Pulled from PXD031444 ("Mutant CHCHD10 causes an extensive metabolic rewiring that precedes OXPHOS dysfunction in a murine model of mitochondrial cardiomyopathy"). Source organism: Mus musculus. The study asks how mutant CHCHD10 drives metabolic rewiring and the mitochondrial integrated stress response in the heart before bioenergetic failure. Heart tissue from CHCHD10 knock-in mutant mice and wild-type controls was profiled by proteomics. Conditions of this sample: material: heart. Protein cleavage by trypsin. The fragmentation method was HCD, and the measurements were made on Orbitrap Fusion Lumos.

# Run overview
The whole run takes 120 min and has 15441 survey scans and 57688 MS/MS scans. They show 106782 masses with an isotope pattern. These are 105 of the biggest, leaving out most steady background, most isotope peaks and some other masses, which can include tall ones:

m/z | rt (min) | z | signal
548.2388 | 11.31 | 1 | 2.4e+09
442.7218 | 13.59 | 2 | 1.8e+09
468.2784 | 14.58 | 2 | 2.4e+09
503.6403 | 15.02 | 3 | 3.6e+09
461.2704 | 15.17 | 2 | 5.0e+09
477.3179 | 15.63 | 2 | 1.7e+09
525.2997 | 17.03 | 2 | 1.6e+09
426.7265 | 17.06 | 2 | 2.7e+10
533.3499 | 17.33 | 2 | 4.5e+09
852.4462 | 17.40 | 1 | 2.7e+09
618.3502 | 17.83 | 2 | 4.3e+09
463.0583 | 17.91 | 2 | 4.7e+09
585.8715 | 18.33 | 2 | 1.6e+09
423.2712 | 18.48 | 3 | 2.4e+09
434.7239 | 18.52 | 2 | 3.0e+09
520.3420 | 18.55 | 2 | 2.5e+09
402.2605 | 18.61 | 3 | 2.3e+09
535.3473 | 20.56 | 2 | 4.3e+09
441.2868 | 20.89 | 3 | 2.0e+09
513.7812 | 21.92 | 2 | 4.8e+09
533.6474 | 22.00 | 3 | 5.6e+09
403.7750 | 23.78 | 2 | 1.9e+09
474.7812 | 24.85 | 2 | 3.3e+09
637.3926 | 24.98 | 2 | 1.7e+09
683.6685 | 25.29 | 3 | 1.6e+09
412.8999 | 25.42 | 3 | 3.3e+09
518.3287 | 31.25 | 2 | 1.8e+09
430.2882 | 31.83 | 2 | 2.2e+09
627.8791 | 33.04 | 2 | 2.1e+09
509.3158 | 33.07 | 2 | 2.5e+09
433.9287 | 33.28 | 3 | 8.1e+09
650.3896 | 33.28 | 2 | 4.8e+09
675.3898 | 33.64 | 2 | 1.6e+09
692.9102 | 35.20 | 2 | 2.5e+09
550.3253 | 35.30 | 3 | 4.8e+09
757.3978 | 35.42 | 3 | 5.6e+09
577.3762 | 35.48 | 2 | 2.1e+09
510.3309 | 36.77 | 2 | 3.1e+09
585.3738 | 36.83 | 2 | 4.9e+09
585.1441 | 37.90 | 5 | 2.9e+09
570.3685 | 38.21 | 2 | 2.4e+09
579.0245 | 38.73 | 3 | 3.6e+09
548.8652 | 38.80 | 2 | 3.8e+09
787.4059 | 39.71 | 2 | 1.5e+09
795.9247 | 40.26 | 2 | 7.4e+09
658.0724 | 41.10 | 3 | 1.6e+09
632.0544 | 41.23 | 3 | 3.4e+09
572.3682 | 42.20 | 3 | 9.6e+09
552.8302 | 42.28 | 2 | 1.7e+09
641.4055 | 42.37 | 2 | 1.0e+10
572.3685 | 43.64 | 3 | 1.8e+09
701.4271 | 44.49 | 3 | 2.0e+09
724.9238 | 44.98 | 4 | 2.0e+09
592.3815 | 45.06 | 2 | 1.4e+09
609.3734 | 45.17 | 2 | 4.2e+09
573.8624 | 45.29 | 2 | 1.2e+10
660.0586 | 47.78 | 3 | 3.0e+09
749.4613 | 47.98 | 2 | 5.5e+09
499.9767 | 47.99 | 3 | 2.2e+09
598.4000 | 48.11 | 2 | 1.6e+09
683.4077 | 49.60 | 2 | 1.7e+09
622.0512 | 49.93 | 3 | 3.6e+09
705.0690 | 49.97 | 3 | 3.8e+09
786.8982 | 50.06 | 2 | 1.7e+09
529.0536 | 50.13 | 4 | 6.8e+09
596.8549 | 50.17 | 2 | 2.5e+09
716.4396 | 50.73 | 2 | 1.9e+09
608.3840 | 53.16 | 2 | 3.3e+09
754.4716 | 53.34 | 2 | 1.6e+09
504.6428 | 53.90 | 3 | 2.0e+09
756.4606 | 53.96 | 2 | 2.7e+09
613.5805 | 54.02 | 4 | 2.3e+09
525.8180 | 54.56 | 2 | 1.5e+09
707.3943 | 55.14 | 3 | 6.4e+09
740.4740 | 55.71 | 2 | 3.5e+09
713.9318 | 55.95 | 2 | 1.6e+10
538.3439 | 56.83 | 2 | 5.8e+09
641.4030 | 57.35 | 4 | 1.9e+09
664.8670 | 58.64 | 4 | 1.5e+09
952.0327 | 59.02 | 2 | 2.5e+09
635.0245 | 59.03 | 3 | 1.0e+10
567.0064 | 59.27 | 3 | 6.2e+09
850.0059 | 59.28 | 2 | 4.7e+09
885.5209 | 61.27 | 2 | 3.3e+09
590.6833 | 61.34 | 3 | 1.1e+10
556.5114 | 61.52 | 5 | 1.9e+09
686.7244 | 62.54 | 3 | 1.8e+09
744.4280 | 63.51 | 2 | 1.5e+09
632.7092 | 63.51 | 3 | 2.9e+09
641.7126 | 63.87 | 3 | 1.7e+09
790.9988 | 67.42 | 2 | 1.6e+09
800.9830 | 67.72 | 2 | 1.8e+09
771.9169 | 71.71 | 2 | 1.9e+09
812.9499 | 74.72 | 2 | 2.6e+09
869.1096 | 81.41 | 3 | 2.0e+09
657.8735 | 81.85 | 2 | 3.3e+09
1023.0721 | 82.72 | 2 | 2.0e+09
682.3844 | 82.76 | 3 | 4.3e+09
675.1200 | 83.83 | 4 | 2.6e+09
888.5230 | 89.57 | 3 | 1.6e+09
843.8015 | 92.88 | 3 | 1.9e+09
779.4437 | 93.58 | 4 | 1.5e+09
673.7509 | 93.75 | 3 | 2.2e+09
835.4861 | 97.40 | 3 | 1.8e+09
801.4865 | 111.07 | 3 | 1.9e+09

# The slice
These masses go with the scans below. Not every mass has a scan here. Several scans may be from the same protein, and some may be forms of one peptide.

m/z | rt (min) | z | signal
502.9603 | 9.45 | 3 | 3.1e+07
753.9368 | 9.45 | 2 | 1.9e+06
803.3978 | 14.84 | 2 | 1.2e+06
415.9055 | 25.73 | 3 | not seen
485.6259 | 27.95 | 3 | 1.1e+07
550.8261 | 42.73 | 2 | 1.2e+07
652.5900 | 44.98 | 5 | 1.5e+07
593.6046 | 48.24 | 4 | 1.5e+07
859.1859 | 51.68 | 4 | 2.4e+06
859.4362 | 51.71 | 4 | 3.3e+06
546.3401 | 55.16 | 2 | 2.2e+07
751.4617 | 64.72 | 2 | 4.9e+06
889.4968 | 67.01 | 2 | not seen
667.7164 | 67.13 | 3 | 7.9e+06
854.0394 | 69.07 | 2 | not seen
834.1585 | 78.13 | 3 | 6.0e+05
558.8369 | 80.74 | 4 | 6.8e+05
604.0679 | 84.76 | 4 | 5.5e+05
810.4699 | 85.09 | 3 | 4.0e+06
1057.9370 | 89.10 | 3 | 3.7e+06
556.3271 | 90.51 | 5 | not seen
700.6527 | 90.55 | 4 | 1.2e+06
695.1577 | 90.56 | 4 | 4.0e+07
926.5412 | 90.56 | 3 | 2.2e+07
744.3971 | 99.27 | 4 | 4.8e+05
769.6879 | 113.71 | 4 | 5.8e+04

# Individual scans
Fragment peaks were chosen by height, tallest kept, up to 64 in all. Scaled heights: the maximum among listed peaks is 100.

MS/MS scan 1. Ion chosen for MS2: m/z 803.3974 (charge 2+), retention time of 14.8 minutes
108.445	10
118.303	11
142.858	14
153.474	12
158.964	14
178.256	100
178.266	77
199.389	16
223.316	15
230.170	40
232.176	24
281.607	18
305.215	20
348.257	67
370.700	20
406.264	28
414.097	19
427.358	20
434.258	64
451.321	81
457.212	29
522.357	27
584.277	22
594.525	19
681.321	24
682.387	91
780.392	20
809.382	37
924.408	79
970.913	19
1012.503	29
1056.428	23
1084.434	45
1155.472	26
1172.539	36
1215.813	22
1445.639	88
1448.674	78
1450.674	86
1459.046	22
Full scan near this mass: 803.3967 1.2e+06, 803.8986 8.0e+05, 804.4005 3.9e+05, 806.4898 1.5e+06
Leading candidate: (+304.21)-EC(+57.02)SQDC(+57.02)AK(+304.21)
Match confidence: very high
Fragment assignments:
305.215: tag ion
406.264: a1+
434.258: b1+
451.321: y1+
522.357: y2+
681.321: b3+
682.387: y3+
780.392: y4-NH3+
809.382: b4+
924.408: b5+
1012.503: y6+
1084.434: b6+
1155.472: b7+
1172.539: y7+

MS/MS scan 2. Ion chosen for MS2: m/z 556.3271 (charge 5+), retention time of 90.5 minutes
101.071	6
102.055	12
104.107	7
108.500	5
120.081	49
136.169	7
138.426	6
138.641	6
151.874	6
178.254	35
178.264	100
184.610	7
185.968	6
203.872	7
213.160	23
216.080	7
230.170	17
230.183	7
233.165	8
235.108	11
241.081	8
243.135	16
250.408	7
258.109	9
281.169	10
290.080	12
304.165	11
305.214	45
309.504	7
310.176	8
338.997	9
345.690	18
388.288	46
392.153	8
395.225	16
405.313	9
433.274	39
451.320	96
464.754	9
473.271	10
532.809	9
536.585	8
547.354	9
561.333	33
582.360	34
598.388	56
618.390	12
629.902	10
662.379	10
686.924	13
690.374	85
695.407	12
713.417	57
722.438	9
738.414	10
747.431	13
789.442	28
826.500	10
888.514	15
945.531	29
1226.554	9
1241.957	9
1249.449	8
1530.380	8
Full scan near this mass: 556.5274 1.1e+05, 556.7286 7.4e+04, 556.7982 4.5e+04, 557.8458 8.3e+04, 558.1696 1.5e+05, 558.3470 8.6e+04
Leading candidate: (+304.21)-QQEVVGFLEANK(+304.21)IDFK(+304.21)
Match confidence: very high
Fragment assignments:
101.071: immonium Q
102.055: immonium E
120.081: immonium F
243.135: int(LE)
258.109: int(QE)
304.165: int(VGF)
305.214: tag ion
433.274: b1+
451.320: y1+
547.354: int(NK(+304.21))
561.333: b2+
598.388: y2+
618.390: int(ANK(+304.21))
629.902: y5++
662.379: a3+
686.924: y6++
690.374: b3+
695.407: y3-H2O+
713.417: y3+
722.438: y7++
747.431: int(EANK(+304.21))
789.442: b4+
826.500: y4+
888.514: b5+
945.531: b6+

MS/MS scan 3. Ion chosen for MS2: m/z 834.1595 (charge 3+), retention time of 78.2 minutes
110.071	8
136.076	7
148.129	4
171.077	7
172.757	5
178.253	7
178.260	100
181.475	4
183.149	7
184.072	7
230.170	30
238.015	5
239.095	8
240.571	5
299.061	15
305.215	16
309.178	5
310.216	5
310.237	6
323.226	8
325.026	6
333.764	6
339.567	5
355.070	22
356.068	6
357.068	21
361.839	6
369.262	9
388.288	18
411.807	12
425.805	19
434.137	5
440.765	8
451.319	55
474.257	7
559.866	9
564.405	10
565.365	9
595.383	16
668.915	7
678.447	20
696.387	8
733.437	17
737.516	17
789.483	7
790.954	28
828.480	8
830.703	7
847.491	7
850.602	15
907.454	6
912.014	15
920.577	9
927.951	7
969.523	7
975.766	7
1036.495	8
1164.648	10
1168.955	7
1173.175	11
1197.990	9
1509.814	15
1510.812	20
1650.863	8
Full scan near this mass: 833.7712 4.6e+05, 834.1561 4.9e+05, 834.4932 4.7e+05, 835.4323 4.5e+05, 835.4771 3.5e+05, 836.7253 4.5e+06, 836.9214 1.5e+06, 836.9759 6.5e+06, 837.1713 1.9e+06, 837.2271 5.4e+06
Leading candidate: (+304.21)-K(+304.21)IPNGAFEDLENLK(+304.21)
Match confidence: very high
Fragment assignments:
305.215: tag ion
369.262: b1++
425.805: b2++
451.319: y1+
559.866: b5++
564.405: y2+
595.383: b6++
668.915: b7++
678.447: y3+
733.437: b8++
737.516: b1+
789.483: y4-H2O+
790.954: b9++
828.480: precursor-NH3+++
847.491: b10++
850.602: b2+
912.014: b11++
920.577: y5+
1164.648: y7+
1650.863: y12+

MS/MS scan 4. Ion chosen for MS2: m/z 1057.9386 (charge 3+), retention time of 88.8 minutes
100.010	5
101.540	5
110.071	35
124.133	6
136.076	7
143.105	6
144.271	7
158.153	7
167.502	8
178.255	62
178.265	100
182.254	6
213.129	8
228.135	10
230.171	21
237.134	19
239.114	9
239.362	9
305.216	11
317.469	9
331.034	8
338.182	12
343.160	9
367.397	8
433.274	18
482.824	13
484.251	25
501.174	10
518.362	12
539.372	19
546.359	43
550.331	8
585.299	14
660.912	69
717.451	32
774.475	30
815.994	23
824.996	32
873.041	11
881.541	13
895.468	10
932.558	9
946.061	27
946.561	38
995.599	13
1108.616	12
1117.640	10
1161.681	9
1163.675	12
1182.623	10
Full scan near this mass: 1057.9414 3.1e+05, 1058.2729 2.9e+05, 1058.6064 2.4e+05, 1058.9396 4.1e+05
Leading candidate: (+304.21)-LK(+304.21)NLQDINTLEVAGDIQLTHVQT
Match confidence: very high
Fragment assignments:
110.071: immonium H
228.135: int(NL)
237.134: int(HV)
239.114: int(TH)
305.216: tag ion
338.182: int(THV)
343.160: int(DIN)
482.824: b3++
484.251: y4+
539.372: b4++
585.299: y5+
660.912: b6++
717.451: b7++
774.475: b8++
815.994: b9-H2O++
824.996: b9++
873.041: b10-NH3++
881.541: b10++
946.061: b11++
946.561: b11++ 13C
995.599: b12++
1108.616: b15-NH3++
1182.623: y11+

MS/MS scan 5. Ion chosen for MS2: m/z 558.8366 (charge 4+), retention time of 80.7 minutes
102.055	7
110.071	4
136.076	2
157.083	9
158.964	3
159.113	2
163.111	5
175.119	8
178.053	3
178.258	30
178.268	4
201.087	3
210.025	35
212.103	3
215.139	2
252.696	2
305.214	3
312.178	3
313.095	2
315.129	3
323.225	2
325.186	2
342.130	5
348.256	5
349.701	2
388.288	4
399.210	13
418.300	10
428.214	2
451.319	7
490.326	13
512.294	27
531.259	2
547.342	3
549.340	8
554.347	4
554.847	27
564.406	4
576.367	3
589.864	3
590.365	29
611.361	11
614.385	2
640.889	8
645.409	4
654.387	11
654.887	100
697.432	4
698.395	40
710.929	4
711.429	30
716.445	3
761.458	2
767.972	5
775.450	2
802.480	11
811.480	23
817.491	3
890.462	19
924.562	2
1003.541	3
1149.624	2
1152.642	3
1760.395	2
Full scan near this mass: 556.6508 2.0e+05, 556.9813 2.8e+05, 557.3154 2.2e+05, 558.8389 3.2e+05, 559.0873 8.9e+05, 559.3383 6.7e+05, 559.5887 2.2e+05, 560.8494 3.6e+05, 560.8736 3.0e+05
Leading candidate: (+304.21)-IEK(+304.21)EAEILSVLSHR
Match confidence: very high
Fragment assignments:
102.055: immonium E
110.071: immonium H
175.119: y1+
201.087: int(EA)
305.214: tag ion
312.178: y2+
349.701: y6++
399.210: y3+
418.300: b1+
490.326: b3++
512.294: y4+
547.342: b2+
554.847: b4++
590.365: b5++
611.361: y5+
654.887: b6++
698.395: y6+
711.429: b7++
767.972: b8++
802.480: b9-H2O++
811.480: y7+
924.562: y8+

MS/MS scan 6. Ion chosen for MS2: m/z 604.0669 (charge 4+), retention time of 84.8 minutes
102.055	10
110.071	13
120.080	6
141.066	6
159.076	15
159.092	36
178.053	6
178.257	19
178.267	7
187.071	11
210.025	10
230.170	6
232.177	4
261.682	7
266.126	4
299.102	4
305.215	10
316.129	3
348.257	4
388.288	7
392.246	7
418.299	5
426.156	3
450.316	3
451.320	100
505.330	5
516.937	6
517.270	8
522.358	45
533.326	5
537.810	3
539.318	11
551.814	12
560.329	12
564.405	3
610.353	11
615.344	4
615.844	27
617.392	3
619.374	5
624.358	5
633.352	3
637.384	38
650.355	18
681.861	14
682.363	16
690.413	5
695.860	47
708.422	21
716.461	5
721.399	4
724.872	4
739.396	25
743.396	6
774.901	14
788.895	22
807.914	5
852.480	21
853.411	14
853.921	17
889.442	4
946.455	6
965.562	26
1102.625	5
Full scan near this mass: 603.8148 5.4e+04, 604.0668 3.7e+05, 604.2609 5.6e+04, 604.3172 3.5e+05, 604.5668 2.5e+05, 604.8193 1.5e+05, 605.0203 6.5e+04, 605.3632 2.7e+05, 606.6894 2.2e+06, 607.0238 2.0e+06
Leading candidate: (+304.21)-SFAELLHQC(+57.02)WEADAK(+304.21)
Match confidence: very high
Fragment assignments:
102.055: immonium E
110.071: immonium H
120.080: immonium F
159.076: int(AD-CO)
159.092: immonium W
187.071: int(AD)
261.682: y2++
266.126: int(HQ)
305.215: tag ion
316.129: int(WE)
392.246: b1+
426.156: int(HQC(+57.02))
451.320: y1+
505.330: y2-NH3+
522.358: y2+
539.318: b2+
551.814: b7++
610.353: b3+
615.844: b8++
619.374: y3-H2O+
637.384: y3+
690.413: y4-H2O+
695.860: b9++
708.422: y4+
739.396: b4+
788.895: b10++
852.480: b5+
946.455: b13++
965.562: b6+
1102.625: b7+

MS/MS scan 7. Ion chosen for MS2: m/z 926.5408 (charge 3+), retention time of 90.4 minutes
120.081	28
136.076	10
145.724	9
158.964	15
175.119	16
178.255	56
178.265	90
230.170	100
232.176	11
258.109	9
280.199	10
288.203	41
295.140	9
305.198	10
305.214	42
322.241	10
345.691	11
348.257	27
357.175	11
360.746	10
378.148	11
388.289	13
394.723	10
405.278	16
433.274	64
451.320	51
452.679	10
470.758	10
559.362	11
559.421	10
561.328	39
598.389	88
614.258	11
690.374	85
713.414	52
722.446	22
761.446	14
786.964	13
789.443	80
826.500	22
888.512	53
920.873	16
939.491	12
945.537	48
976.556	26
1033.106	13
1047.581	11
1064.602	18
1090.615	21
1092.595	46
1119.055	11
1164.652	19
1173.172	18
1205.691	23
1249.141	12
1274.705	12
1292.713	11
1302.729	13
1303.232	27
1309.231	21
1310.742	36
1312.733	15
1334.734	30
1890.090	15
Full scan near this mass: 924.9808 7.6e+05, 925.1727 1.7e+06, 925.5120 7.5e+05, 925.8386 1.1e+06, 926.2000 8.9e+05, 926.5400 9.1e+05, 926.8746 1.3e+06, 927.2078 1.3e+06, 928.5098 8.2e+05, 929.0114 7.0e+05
The same neutral mass as scan 2, in a different charge state and at about the same time. Shared peaks include scan 2's b4+, b5+, b6+, y1+, y2+, y3+, y4+ and y7++.
Leading candidate: (+304.21)-QQEVVGFLEANK(+304.21)IDFK(+304.21)
Match confidence: very high
Fragment assignments:
120.081: immonium F
258.109: int(QE)
305.214: tag ion
357.175: int(QEV)
405.278: a1+
433.274: b1+
451.320: y1+
561.328: b2+
598.389: y2+
690.374: b3+
713.414: y3+
722.446: y7++
761.446: a4+
786.964: y8++
789.443: b4+
826.500: y4+
888.512: b5+
920.873: precursor-NH3+++
945.537: b6+
976.556: b12++
1033.106: b13++
1064.602: a7+
1090.615: b14++
1092.595: b7+
1164.652: y15-NH3++
1173.172: y15++
1205.691: b8+
1334.734: b9+
1890.090: y11+

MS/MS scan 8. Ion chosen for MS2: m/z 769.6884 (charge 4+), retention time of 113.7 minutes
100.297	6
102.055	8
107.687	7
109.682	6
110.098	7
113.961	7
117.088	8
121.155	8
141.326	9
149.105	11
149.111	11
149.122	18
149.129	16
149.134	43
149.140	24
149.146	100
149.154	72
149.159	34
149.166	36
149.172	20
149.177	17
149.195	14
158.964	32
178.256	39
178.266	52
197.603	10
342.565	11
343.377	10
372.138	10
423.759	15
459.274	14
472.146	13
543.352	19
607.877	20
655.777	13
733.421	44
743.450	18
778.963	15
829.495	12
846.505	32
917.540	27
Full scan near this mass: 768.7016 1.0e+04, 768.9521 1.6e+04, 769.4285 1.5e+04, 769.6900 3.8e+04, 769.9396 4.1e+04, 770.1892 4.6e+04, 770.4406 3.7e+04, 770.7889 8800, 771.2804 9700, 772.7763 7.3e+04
Leading candidate: (+304.21)-EWLLAEETAATASAIEAMK(+304.21)K(+304.21)
Match confidence: high
Fragment assignments:
102.055: immonium E
543.352: y4++
607.877: y5++
733.421: b3+
743.450: y8++
778.963: y9++
829.495: y10++
846.505: b4+
917.540: b5+

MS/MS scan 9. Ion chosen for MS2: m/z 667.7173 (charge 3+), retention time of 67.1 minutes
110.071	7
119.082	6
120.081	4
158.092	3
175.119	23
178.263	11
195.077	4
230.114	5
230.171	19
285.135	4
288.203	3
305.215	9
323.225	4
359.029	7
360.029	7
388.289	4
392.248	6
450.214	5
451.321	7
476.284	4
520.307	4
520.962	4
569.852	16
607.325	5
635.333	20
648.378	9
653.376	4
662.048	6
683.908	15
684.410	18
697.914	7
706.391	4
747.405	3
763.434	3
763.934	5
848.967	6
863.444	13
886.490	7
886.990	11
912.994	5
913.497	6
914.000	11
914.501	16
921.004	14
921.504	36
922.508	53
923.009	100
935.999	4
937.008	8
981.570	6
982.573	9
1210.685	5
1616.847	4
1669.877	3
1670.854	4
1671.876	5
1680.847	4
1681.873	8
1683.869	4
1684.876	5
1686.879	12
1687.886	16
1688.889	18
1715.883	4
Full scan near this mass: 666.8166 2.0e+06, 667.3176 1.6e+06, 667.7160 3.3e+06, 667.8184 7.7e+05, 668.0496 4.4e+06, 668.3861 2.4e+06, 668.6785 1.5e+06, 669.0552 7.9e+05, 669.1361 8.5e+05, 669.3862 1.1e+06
Leading candidate: (+304.21)-SQDLDK(+304.21)VMSTLR
Match confidence: very high
Fragment assignments:
158.092: y1-NH3+
175.119: y1+
288.203: y2+
305.215: tag ion
392.248: b1+
476.284: y4+
520.307: b2+
569.852: y7++
607.325: y5+
635.333: b3+
648.378: b6++
683.908: y9++
684.410: y9++ 13C
697.914: b7++
706.391: y6+
763.434: b8++
763.934: b8++ 13C
848.967: b10-NH3++
863.444: b5+

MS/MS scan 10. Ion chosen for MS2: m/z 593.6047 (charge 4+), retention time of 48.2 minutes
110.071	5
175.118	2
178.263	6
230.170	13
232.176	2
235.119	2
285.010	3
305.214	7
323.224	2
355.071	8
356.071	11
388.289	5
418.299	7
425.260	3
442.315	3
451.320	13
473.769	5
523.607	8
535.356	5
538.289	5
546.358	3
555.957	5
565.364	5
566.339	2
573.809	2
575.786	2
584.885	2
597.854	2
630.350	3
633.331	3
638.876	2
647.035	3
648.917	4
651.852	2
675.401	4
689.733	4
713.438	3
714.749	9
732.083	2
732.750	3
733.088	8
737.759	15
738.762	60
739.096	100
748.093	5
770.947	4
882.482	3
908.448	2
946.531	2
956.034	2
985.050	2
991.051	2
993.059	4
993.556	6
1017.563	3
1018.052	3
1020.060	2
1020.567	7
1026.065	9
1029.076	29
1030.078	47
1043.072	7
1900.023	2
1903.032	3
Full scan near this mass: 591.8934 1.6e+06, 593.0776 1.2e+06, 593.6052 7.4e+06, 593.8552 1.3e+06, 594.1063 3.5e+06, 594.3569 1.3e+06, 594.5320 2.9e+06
Leading candidate: (+304.21)-IQERDELNWK(+304.21)K(+304.21)
Match confidence: high
Fragment assignments:
305.214: tag ion
418.299: b1+
442.315: y2++
451.320: y1+
473.769: b5++
535.356: y3++
538.289: b6++
546.358: b2+
566.339: y8+++
648.917: y5++
651.852: b8++
675.401: b3+
713.438: y6++
770.947: y7++
946.531: b5+

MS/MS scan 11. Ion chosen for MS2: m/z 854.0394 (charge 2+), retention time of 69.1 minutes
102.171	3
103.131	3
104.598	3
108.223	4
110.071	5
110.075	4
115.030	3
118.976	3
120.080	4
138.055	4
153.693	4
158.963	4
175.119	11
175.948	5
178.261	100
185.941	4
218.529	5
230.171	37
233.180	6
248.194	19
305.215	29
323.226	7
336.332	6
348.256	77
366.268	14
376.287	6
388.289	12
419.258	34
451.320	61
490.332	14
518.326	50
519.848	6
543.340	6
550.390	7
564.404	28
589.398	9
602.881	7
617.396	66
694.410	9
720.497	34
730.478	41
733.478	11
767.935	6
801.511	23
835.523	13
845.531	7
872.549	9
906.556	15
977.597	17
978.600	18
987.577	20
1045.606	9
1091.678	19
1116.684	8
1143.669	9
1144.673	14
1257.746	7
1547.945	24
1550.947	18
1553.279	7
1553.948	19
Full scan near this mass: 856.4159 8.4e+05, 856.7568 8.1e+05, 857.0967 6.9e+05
Leading candidate: (+304.21)-NVVIAADGVLK(+304.21)
Match confidence: very high
Fragment assignments:
305.215: tag ion
419.258: b1+
451.320: y1+
490.332: a2+
518.326: b2+
564.404: y2+
589.398: a3+
617.396: b3+
720.497: y4+
730.478: b4+
801.511: b5+
835.523: y5+
845.531: precursor-NH3++
872.549: b6+
906.556: y6+
977.597: y7+
978.600: y7+ 13C
987.577: b7+
1143.669: b9+

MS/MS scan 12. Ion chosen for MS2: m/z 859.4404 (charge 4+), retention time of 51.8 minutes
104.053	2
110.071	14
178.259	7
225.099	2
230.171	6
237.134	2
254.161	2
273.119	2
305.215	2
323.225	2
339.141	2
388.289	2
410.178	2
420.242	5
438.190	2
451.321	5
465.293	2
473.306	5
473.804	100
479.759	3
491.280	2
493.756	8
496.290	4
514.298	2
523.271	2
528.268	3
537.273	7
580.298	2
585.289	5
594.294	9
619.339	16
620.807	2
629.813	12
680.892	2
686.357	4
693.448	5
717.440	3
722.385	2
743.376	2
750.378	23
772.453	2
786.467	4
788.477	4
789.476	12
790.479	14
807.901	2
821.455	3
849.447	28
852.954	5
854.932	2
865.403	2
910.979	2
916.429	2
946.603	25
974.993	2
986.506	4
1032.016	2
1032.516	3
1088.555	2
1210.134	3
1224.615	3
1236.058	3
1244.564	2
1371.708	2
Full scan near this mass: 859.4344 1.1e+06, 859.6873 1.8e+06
Leading candidate: (+304.21)-DAQMVHSNALNEDTQDELGDPRLEK(+304.21) isolated at M+1
Match confidence: very high
Fragment assignments:
104.053: immonium M
110.071: immonium H
225.099: int(HS)
237.134: int(VH)
254.161: int(PR)
273.119: int(SNA)
305.215: tag ion
339.141: int(HSN)
410.178: int(HSNA)
420.242: b1+
451.321: y1+
465.293: y5-NH3++
473.804: y5++
491.280: b2+
493.756: b6++
496.290: int(PRLE)
528.268: b7-H2O++
537.273: b7++
585.289: b8-H2O++
594.294: b8++
619.339: b3+
620.807: b9-H2O++
629.813: b9++
680.892: y9++
686.357: b10++
693.448: y3+
722.385: a4+
743.376: b11++
750.378: b4+
807.901: b12++
821.455: a5+
849.447: b5+
852.954: y12++
854.932: precursor-NH3++++
865.403: b13++
946.603: y5+
974.993: y14++
986.506: b6+
1032.016: y15++
1032.516: y15++ 13C
1088.555: y16++
1224.615: y19++
1236.058: b20-NH3++
1244.564: b20++
1371.708: b10+

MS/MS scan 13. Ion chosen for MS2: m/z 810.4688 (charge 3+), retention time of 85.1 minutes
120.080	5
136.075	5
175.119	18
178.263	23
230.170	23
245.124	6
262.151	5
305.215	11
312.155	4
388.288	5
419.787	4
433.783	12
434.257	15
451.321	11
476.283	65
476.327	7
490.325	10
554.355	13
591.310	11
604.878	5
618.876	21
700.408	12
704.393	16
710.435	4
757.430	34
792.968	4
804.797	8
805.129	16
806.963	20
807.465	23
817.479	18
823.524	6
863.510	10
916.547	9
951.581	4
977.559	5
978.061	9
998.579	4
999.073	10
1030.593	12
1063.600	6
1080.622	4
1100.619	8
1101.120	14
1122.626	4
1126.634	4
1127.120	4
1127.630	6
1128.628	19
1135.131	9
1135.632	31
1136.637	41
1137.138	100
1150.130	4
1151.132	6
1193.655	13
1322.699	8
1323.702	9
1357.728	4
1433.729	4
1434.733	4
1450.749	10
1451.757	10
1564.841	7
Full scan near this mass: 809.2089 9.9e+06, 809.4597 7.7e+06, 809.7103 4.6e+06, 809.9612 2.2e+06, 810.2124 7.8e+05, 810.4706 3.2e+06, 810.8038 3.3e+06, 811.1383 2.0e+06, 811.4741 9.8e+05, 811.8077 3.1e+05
Leading candidate: (+304.21)-EK(+304.21)IQEYNVLLDTLSR
Match confidence: very high
Fragment assignments:
136.075: immonium Y
175.119: y1+
245.124: y2-NH3+
262.151: y2+
305.215: tag ion
433.783: b2++
434.257: b1+
476.283: y4+
490.325: b3++
554.355: b4++
591.310: y5+
618.876: b5++
700.408: b6++
704.393: y6+
757.430: b7++
804.797: precursor-NH3+++
805.129: precursor-NH3+++ 13C
806.963: b8++
807.465: b8++ 13C
817.479: y7+
863.510: b9++
916.547: y8+
977.559: b11++
978.061: b11++ 13C
998.579: y14++
1030.593: y9+
1193.655: y10+
1322.699: y11+
1323.702: y11+ 13C
1433.729: y12-NH3+
1434.733: y12-NH3+ 13C
1450.749: y12+
1451.757: y12+ 13C

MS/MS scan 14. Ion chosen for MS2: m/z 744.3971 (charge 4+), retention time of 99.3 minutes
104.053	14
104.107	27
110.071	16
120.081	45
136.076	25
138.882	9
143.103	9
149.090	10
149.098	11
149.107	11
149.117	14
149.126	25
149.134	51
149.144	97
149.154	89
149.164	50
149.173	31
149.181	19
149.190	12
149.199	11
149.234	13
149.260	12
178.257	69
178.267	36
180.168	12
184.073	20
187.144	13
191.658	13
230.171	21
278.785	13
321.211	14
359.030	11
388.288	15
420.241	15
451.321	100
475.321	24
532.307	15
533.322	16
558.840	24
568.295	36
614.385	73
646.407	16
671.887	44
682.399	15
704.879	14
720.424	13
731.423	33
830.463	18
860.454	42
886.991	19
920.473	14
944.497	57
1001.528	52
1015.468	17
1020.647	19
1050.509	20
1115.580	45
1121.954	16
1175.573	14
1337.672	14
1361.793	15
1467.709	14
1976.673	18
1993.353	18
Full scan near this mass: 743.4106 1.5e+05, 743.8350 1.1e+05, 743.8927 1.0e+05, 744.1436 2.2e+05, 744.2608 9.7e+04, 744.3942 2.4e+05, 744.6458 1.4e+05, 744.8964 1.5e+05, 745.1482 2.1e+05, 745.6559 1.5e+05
Leading candidate: (+304.21)-DLLQVSRPEFPWDNIDMYK(+304.21)
Match confidence: very high
Fragment assignments:
104.053: immonium M
120.081: immonium F
136.076: immonium Y
420.241: b1+
451.321: y1+
533.322: b2+
558.840: b7++
614.385: y2+
646.407: b3+
671.887: b9++
860.454: y4+
886.991: b12++
944.497: b13++
1001.528: b14++
1115.580: b16++
1467.709: y9-H2O+

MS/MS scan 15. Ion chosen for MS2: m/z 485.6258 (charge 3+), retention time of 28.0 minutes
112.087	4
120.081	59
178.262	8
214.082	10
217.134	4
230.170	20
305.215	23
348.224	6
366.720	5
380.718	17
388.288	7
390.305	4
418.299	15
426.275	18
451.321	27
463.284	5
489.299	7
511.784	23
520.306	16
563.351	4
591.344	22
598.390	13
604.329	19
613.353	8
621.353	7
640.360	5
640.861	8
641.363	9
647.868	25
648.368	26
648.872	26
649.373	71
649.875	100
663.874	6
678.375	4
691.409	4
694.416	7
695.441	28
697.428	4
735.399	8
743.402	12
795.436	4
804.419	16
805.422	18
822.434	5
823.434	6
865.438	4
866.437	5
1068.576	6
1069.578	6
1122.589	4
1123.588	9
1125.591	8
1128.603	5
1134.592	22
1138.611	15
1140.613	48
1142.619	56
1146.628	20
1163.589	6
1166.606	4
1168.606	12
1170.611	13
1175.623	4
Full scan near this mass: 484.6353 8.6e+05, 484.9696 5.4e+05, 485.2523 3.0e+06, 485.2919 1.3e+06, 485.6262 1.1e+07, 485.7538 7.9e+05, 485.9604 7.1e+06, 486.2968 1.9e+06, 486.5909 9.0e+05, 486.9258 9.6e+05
Leading candidate: (+304.21)-PSDRPFK(+304.21)
Match confidence: very high
Fragment assignments:
112.087: immonium R-NH3
120.081: immonium F
305.215: tag ion
348.224: y3++
380.718: b4++
426.275: y4++
451.321: y1+
489.299: b2+
598.390: y2+
604.329: b3+
695.441: y3+
743.402: b4-NH3+

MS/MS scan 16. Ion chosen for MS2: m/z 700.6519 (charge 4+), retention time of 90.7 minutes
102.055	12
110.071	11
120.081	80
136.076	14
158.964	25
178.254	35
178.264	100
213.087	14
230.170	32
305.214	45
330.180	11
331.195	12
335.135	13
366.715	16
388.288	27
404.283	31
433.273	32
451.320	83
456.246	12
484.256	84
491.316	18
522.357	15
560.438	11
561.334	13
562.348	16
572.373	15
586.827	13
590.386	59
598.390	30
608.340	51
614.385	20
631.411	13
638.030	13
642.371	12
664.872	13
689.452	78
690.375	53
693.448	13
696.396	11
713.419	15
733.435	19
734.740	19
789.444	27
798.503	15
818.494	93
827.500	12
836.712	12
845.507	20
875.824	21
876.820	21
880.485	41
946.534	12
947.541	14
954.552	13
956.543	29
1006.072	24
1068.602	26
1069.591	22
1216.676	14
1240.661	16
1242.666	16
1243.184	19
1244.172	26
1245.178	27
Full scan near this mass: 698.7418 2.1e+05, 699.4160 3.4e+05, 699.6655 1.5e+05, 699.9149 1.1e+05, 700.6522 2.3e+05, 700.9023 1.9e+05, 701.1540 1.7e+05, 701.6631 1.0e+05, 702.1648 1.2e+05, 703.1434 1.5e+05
Relative to scan 7, this peptide measures about 21.98 Da heavier. The peaks in common include that scan's b1+, b2+, b3+, b4+, y1+ and y2+. Shifted by that mass, divided by the ion's charge: scan 7's y7++ to 733.435.
Leading candidate: (+304.21)-QQEVVGFLEANK(+304.21)IDFK(+304.21) with a sodium ion in place of a proton (+21.982 Da) (unlocalised)
Match confidence: high
Fragment assignments:
102.055: immonium E
120.081: immonium F
305.214: tag ion
433.273: b1+
451.320: y1+
456.246: int(QEVV)
561.334: b2+
598.390: y2+
638.030: y11+++
690.375: b3+
696.396: precursor-NH3++++
733.435: y7++
789.444: b4+
947.541: y11-H2O++
956.543: y11++
1006.072: y12++

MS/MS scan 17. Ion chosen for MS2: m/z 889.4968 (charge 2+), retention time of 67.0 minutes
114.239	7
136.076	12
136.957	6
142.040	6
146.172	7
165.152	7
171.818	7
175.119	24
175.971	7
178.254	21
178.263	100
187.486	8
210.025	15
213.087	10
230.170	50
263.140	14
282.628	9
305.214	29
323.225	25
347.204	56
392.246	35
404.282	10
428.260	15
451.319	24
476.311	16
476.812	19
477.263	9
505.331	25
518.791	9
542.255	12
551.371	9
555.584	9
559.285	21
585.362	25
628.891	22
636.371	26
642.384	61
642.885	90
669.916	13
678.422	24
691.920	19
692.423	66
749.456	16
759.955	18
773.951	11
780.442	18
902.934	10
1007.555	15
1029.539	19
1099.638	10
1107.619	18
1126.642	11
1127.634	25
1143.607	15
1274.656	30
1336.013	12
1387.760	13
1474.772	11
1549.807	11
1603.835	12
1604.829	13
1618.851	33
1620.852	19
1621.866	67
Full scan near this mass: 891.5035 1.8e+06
Leading candidate: (+304.21)-SIMISGNVLPDATR
Match confidence: very high
Fragment assignments:
175.119: y1+
305.214: tag ion
347.204: y3+
392.246: b1+
505.331: b2+
542.255: y5-NH3+
559.285: y5+
636.371: b3+
749.456: b4+
1007.555: b7+
1029.539: y10+

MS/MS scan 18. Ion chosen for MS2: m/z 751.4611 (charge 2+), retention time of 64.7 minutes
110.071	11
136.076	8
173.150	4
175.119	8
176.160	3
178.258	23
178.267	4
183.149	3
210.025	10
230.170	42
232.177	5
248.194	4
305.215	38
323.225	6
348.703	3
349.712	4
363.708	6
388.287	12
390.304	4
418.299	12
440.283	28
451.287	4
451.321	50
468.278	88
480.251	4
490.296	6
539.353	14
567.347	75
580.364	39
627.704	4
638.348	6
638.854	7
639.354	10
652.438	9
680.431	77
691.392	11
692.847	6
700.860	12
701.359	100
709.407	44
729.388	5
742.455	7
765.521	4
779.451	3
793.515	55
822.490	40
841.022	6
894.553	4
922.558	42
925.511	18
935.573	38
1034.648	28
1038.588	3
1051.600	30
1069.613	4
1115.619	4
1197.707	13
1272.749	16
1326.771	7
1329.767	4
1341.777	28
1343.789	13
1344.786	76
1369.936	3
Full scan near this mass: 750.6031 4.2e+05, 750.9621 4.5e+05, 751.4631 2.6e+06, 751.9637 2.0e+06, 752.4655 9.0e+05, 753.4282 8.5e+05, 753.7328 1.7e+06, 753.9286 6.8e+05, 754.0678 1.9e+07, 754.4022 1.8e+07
Leading candidate: (+304.21)-YVLLEEK(+304.21)
Match confidence: very high
Fragment assignments:
136.076: immonium Y
305.215: tag ion
440.283: a1+
451.321: y1+
468.278: b1+
539.353: a2+
567.347: b2+
580.364: y2+
652.438: a3+
680.431: b3+
691.392: y3-H2O+
709.407: y3+
742.455: precursor-H2O++
765.521: a4+
793.515: b4+
822.490: y4+
922.558: b5+
935.573: y5+
1034.648: y6+
1051.600: b6+

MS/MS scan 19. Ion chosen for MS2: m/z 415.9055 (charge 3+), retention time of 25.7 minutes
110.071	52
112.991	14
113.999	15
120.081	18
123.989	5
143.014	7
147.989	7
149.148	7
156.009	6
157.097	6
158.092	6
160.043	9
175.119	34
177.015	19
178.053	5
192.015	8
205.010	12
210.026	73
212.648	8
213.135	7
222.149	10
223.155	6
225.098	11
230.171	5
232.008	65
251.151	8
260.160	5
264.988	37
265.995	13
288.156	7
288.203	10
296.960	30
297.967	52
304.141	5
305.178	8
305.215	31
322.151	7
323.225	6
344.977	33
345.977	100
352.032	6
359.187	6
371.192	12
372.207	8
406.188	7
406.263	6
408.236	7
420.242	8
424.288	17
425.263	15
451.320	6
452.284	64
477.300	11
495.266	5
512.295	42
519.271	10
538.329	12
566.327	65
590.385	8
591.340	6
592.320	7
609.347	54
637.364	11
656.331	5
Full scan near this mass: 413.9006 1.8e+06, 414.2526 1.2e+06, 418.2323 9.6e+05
Leading candidate: (+304.21)-FNAPSHIR
Match confidence: very high
Fragment assignments:
110.071: immonium H
120.081: immonium F
158.092: y1-NH3+
175.119: y1+
213.135: y3++
288.203: y2+
304.141: int(PSH-H2O)
305.178: y5++
305.215: tag ion
322.151: int(PSH)
408.236: y3-NH3+
424.288: a1+
425.263: y3+
452.284: b1+
495.266: y4-NH3+
512.295: y4+
538.329: a2+
566.327: b2+
591.340: y5-H2O+
592.320: y5-NH3+
609.347: y5+
637.364: b3+

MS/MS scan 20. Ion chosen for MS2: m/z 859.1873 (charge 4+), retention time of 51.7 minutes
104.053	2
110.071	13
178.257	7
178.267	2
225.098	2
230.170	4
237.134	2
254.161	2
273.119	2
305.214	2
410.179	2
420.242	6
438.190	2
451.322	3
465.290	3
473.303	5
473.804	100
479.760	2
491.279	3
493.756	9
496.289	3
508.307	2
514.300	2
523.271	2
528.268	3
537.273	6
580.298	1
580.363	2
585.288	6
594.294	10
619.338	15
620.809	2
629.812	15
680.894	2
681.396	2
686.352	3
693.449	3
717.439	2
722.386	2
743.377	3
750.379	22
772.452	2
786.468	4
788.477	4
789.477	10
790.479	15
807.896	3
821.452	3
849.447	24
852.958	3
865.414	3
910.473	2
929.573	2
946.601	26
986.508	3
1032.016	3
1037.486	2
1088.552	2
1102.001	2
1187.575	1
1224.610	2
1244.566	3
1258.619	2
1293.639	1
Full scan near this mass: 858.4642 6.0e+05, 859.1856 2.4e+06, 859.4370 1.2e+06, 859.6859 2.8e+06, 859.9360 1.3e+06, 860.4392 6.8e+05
Leading candidate: (+304.21)-DAQMVHSNALNEDTQDELGDPRLEK(+304.21)
Match confidence: very high
Fragment assignments:
104.053: immonium M
110.071: immonium H
225.098: int(HS)
237.134: int(VH)
254.161: int(PR)
273.119: int(SNA)
305.214: tag ion
410.179: int(HSNA)
420.242: b1+
451.322: y1+
465.290: y5-NH3++
473.804: y5++
491.279: b2+
493.756: b6++
496.289: int(PRLE)
528.268: b7-H2O++
537.273: b7++
580.363: y2+
585.288: b8-H2O++
594.294: b8++
619.338: b3+
620.809: b9-H2O++
629.812: b9++
680.894: y9++
681.396: y9++ 13C
686.352: b10++
693.449: y3+
722.386: a4+
743.377: b11++
750.379: b4+
807.896: b12++
821.452: a5+
849.447: b5+
852.958: y12++
865.414: b13++
910.473: y13++
929.573: y5-NH3+
946.601: y5+
986.508: b6+
1032.016: y15++
1037.486: b16++
1088.552: y16++
1102.001: b17++
1187.575: b8+
1224.610: y19++
1244.566: b20++
1258.619: b9+

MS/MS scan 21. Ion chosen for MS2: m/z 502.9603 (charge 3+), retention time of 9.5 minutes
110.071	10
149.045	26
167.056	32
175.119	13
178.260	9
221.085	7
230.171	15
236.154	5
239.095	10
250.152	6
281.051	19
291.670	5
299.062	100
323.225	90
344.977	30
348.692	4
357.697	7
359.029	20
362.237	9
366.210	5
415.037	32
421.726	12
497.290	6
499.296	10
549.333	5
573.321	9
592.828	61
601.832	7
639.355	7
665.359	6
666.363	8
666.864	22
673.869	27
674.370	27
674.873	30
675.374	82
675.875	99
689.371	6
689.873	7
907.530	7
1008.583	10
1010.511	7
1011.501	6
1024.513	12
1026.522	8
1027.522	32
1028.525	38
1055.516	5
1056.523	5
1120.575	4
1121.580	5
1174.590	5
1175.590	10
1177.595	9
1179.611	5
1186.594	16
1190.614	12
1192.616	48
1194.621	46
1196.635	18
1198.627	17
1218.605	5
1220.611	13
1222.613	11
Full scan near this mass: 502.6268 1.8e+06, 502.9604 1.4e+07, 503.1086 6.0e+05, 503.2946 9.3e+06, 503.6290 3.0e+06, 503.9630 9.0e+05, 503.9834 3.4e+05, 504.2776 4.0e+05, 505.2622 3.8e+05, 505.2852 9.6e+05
Leading candidate: (+304.21)-GHTGRDQK(+304.21)
Match confidence: high
Fragment assignments:
110.071: immonium H
250.152: b2++
291.670: b3-H2O++
362.237: b1+
497.290: precursor-NH3+++
499.296: b2+
573.321: y7++
639.355: b4-H2O+
907.530: y5+
1008.583: y6+

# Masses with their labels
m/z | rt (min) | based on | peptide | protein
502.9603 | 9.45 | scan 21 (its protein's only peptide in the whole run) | (+304.21)-GHTGRDQK(+304.21) | Brd4 (rests on one peptide)
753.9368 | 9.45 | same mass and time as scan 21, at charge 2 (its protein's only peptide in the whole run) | (+304.21)-GHTGRDQK(+304.21) | Brd4 (rests on one peptide)
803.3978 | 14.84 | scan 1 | (+304.21)-EC(+57.02)SQDC(+57.02)AK(+304.21) | Penk
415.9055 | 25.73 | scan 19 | (+304.21)-FNAPSHIR | Rpl26
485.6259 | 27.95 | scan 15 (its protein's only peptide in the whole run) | (+304.21)-PSDRPFK(+304.21) | Map1lc3a (rests on one peptide)
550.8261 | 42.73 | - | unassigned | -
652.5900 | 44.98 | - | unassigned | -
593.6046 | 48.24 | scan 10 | (+304.21)-IQERDELNWK(+304.21)K(+304.21) | Lrpap1
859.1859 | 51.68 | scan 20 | (+304.21)-DAQMVHSNALNEDTQDELGDPRLEK(+304.21) | Lrpap1
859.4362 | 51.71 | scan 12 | (+304.21)-DAQMVHSNALNEDTQDELGDPRLEK(+304.21) isolated at M+1 | Lrpap1
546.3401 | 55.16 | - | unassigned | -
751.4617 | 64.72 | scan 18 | (+304.21)-YVLLEEK(+304.21) | Lrpap1
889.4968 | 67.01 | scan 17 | (+304.21)-SIMISGNVLPDATR | Lgals9
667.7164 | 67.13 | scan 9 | (+304.21)-SQDLDK(+304.21)VMSTLR | Nif3l1
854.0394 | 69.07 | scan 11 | (+304.21)-NVVIAADGVLK(+304.21) | Map3k20
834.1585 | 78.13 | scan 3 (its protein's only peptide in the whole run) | (+304.21)-K(+304.21)IPNGAFEDLENLK(+304.21) | Pxdn (rests on one peptide)
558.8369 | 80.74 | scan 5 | (+304.21)-IEK(+304.21)EAEILSVLSHR | Map3k20
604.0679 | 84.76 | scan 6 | (+304.21)-SFAELLHQC(+57.02)WEADAK(+304.21) | Map3k20
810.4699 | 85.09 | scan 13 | (+304.21)-EK(+304.21)IQEYNVLLDTLSR | Lrpap1
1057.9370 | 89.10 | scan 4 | (+304.21)-LK(+304.21)NLQDINTLEVAGDIQLTHVQT | Lgals9
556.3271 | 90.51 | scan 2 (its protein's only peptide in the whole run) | (+304.21)-QQEVVGFLEANK(+304.21)IDFK(+304.21) | Sh3bgr (rests on one peptide)
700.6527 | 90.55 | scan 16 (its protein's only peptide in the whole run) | (+304.21)-QQEVVGFLEANK(+304.21)IDFK(+304.21) + a sodium ion in place of a proton (+21.982 Da) (site open) | Sh3bgr (rests on one peptide)
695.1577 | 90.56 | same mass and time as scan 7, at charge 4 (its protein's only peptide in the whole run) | (+304.21)-QQEVVGFLEANK(+304.21)IDFK(+304.21) | Sh3bgr (rests on one peptide)
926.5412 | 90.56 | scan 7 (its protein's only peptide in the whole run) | (+304.21)-QQEVVGFLEANK(+304.21)IDFK(+304.21) | Sh3bgr (rests on one peptide)
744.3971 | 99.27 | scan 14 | (+304.21)-DLLQVSRPEFPWDNIDMYK(+304.21) | Penk
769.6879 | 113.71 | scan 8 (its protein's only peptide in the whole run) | (+304.21)-EWLLAEETAATASAIEAMK(+304.21)K(+304.21) | Triobp (rests on one peptide)

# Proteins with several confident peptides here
- Scans 1 and 14: 2 peptides of Proenkephalin-A (Penk, P22005). These scans cover residues 25-32 and 67-85 of its 268 residues.
- Scans 4 and 17: 2 peptides of Galectin-9 (Lgals9, O08573). These scans cover residues 238-251 and 331-353 of its 353 residues.
- Scans 5, 6 and 11: 3 peptides of Mitogen-activated protein kinase kinase kinase 20 (Map3k20, Q9ESL4). These scans cover residues 50-63, 138-148 and 234-248 of its 802 residues.
- Scans 10, 12, 13, 18 and 20: 4 peptides of Alpha-2-macroglobulin receptor-associated protein (Lrpap1, P55302). These scans cover residues 88-98, 132-156, 184-198 and 327-333 of its 360 residues.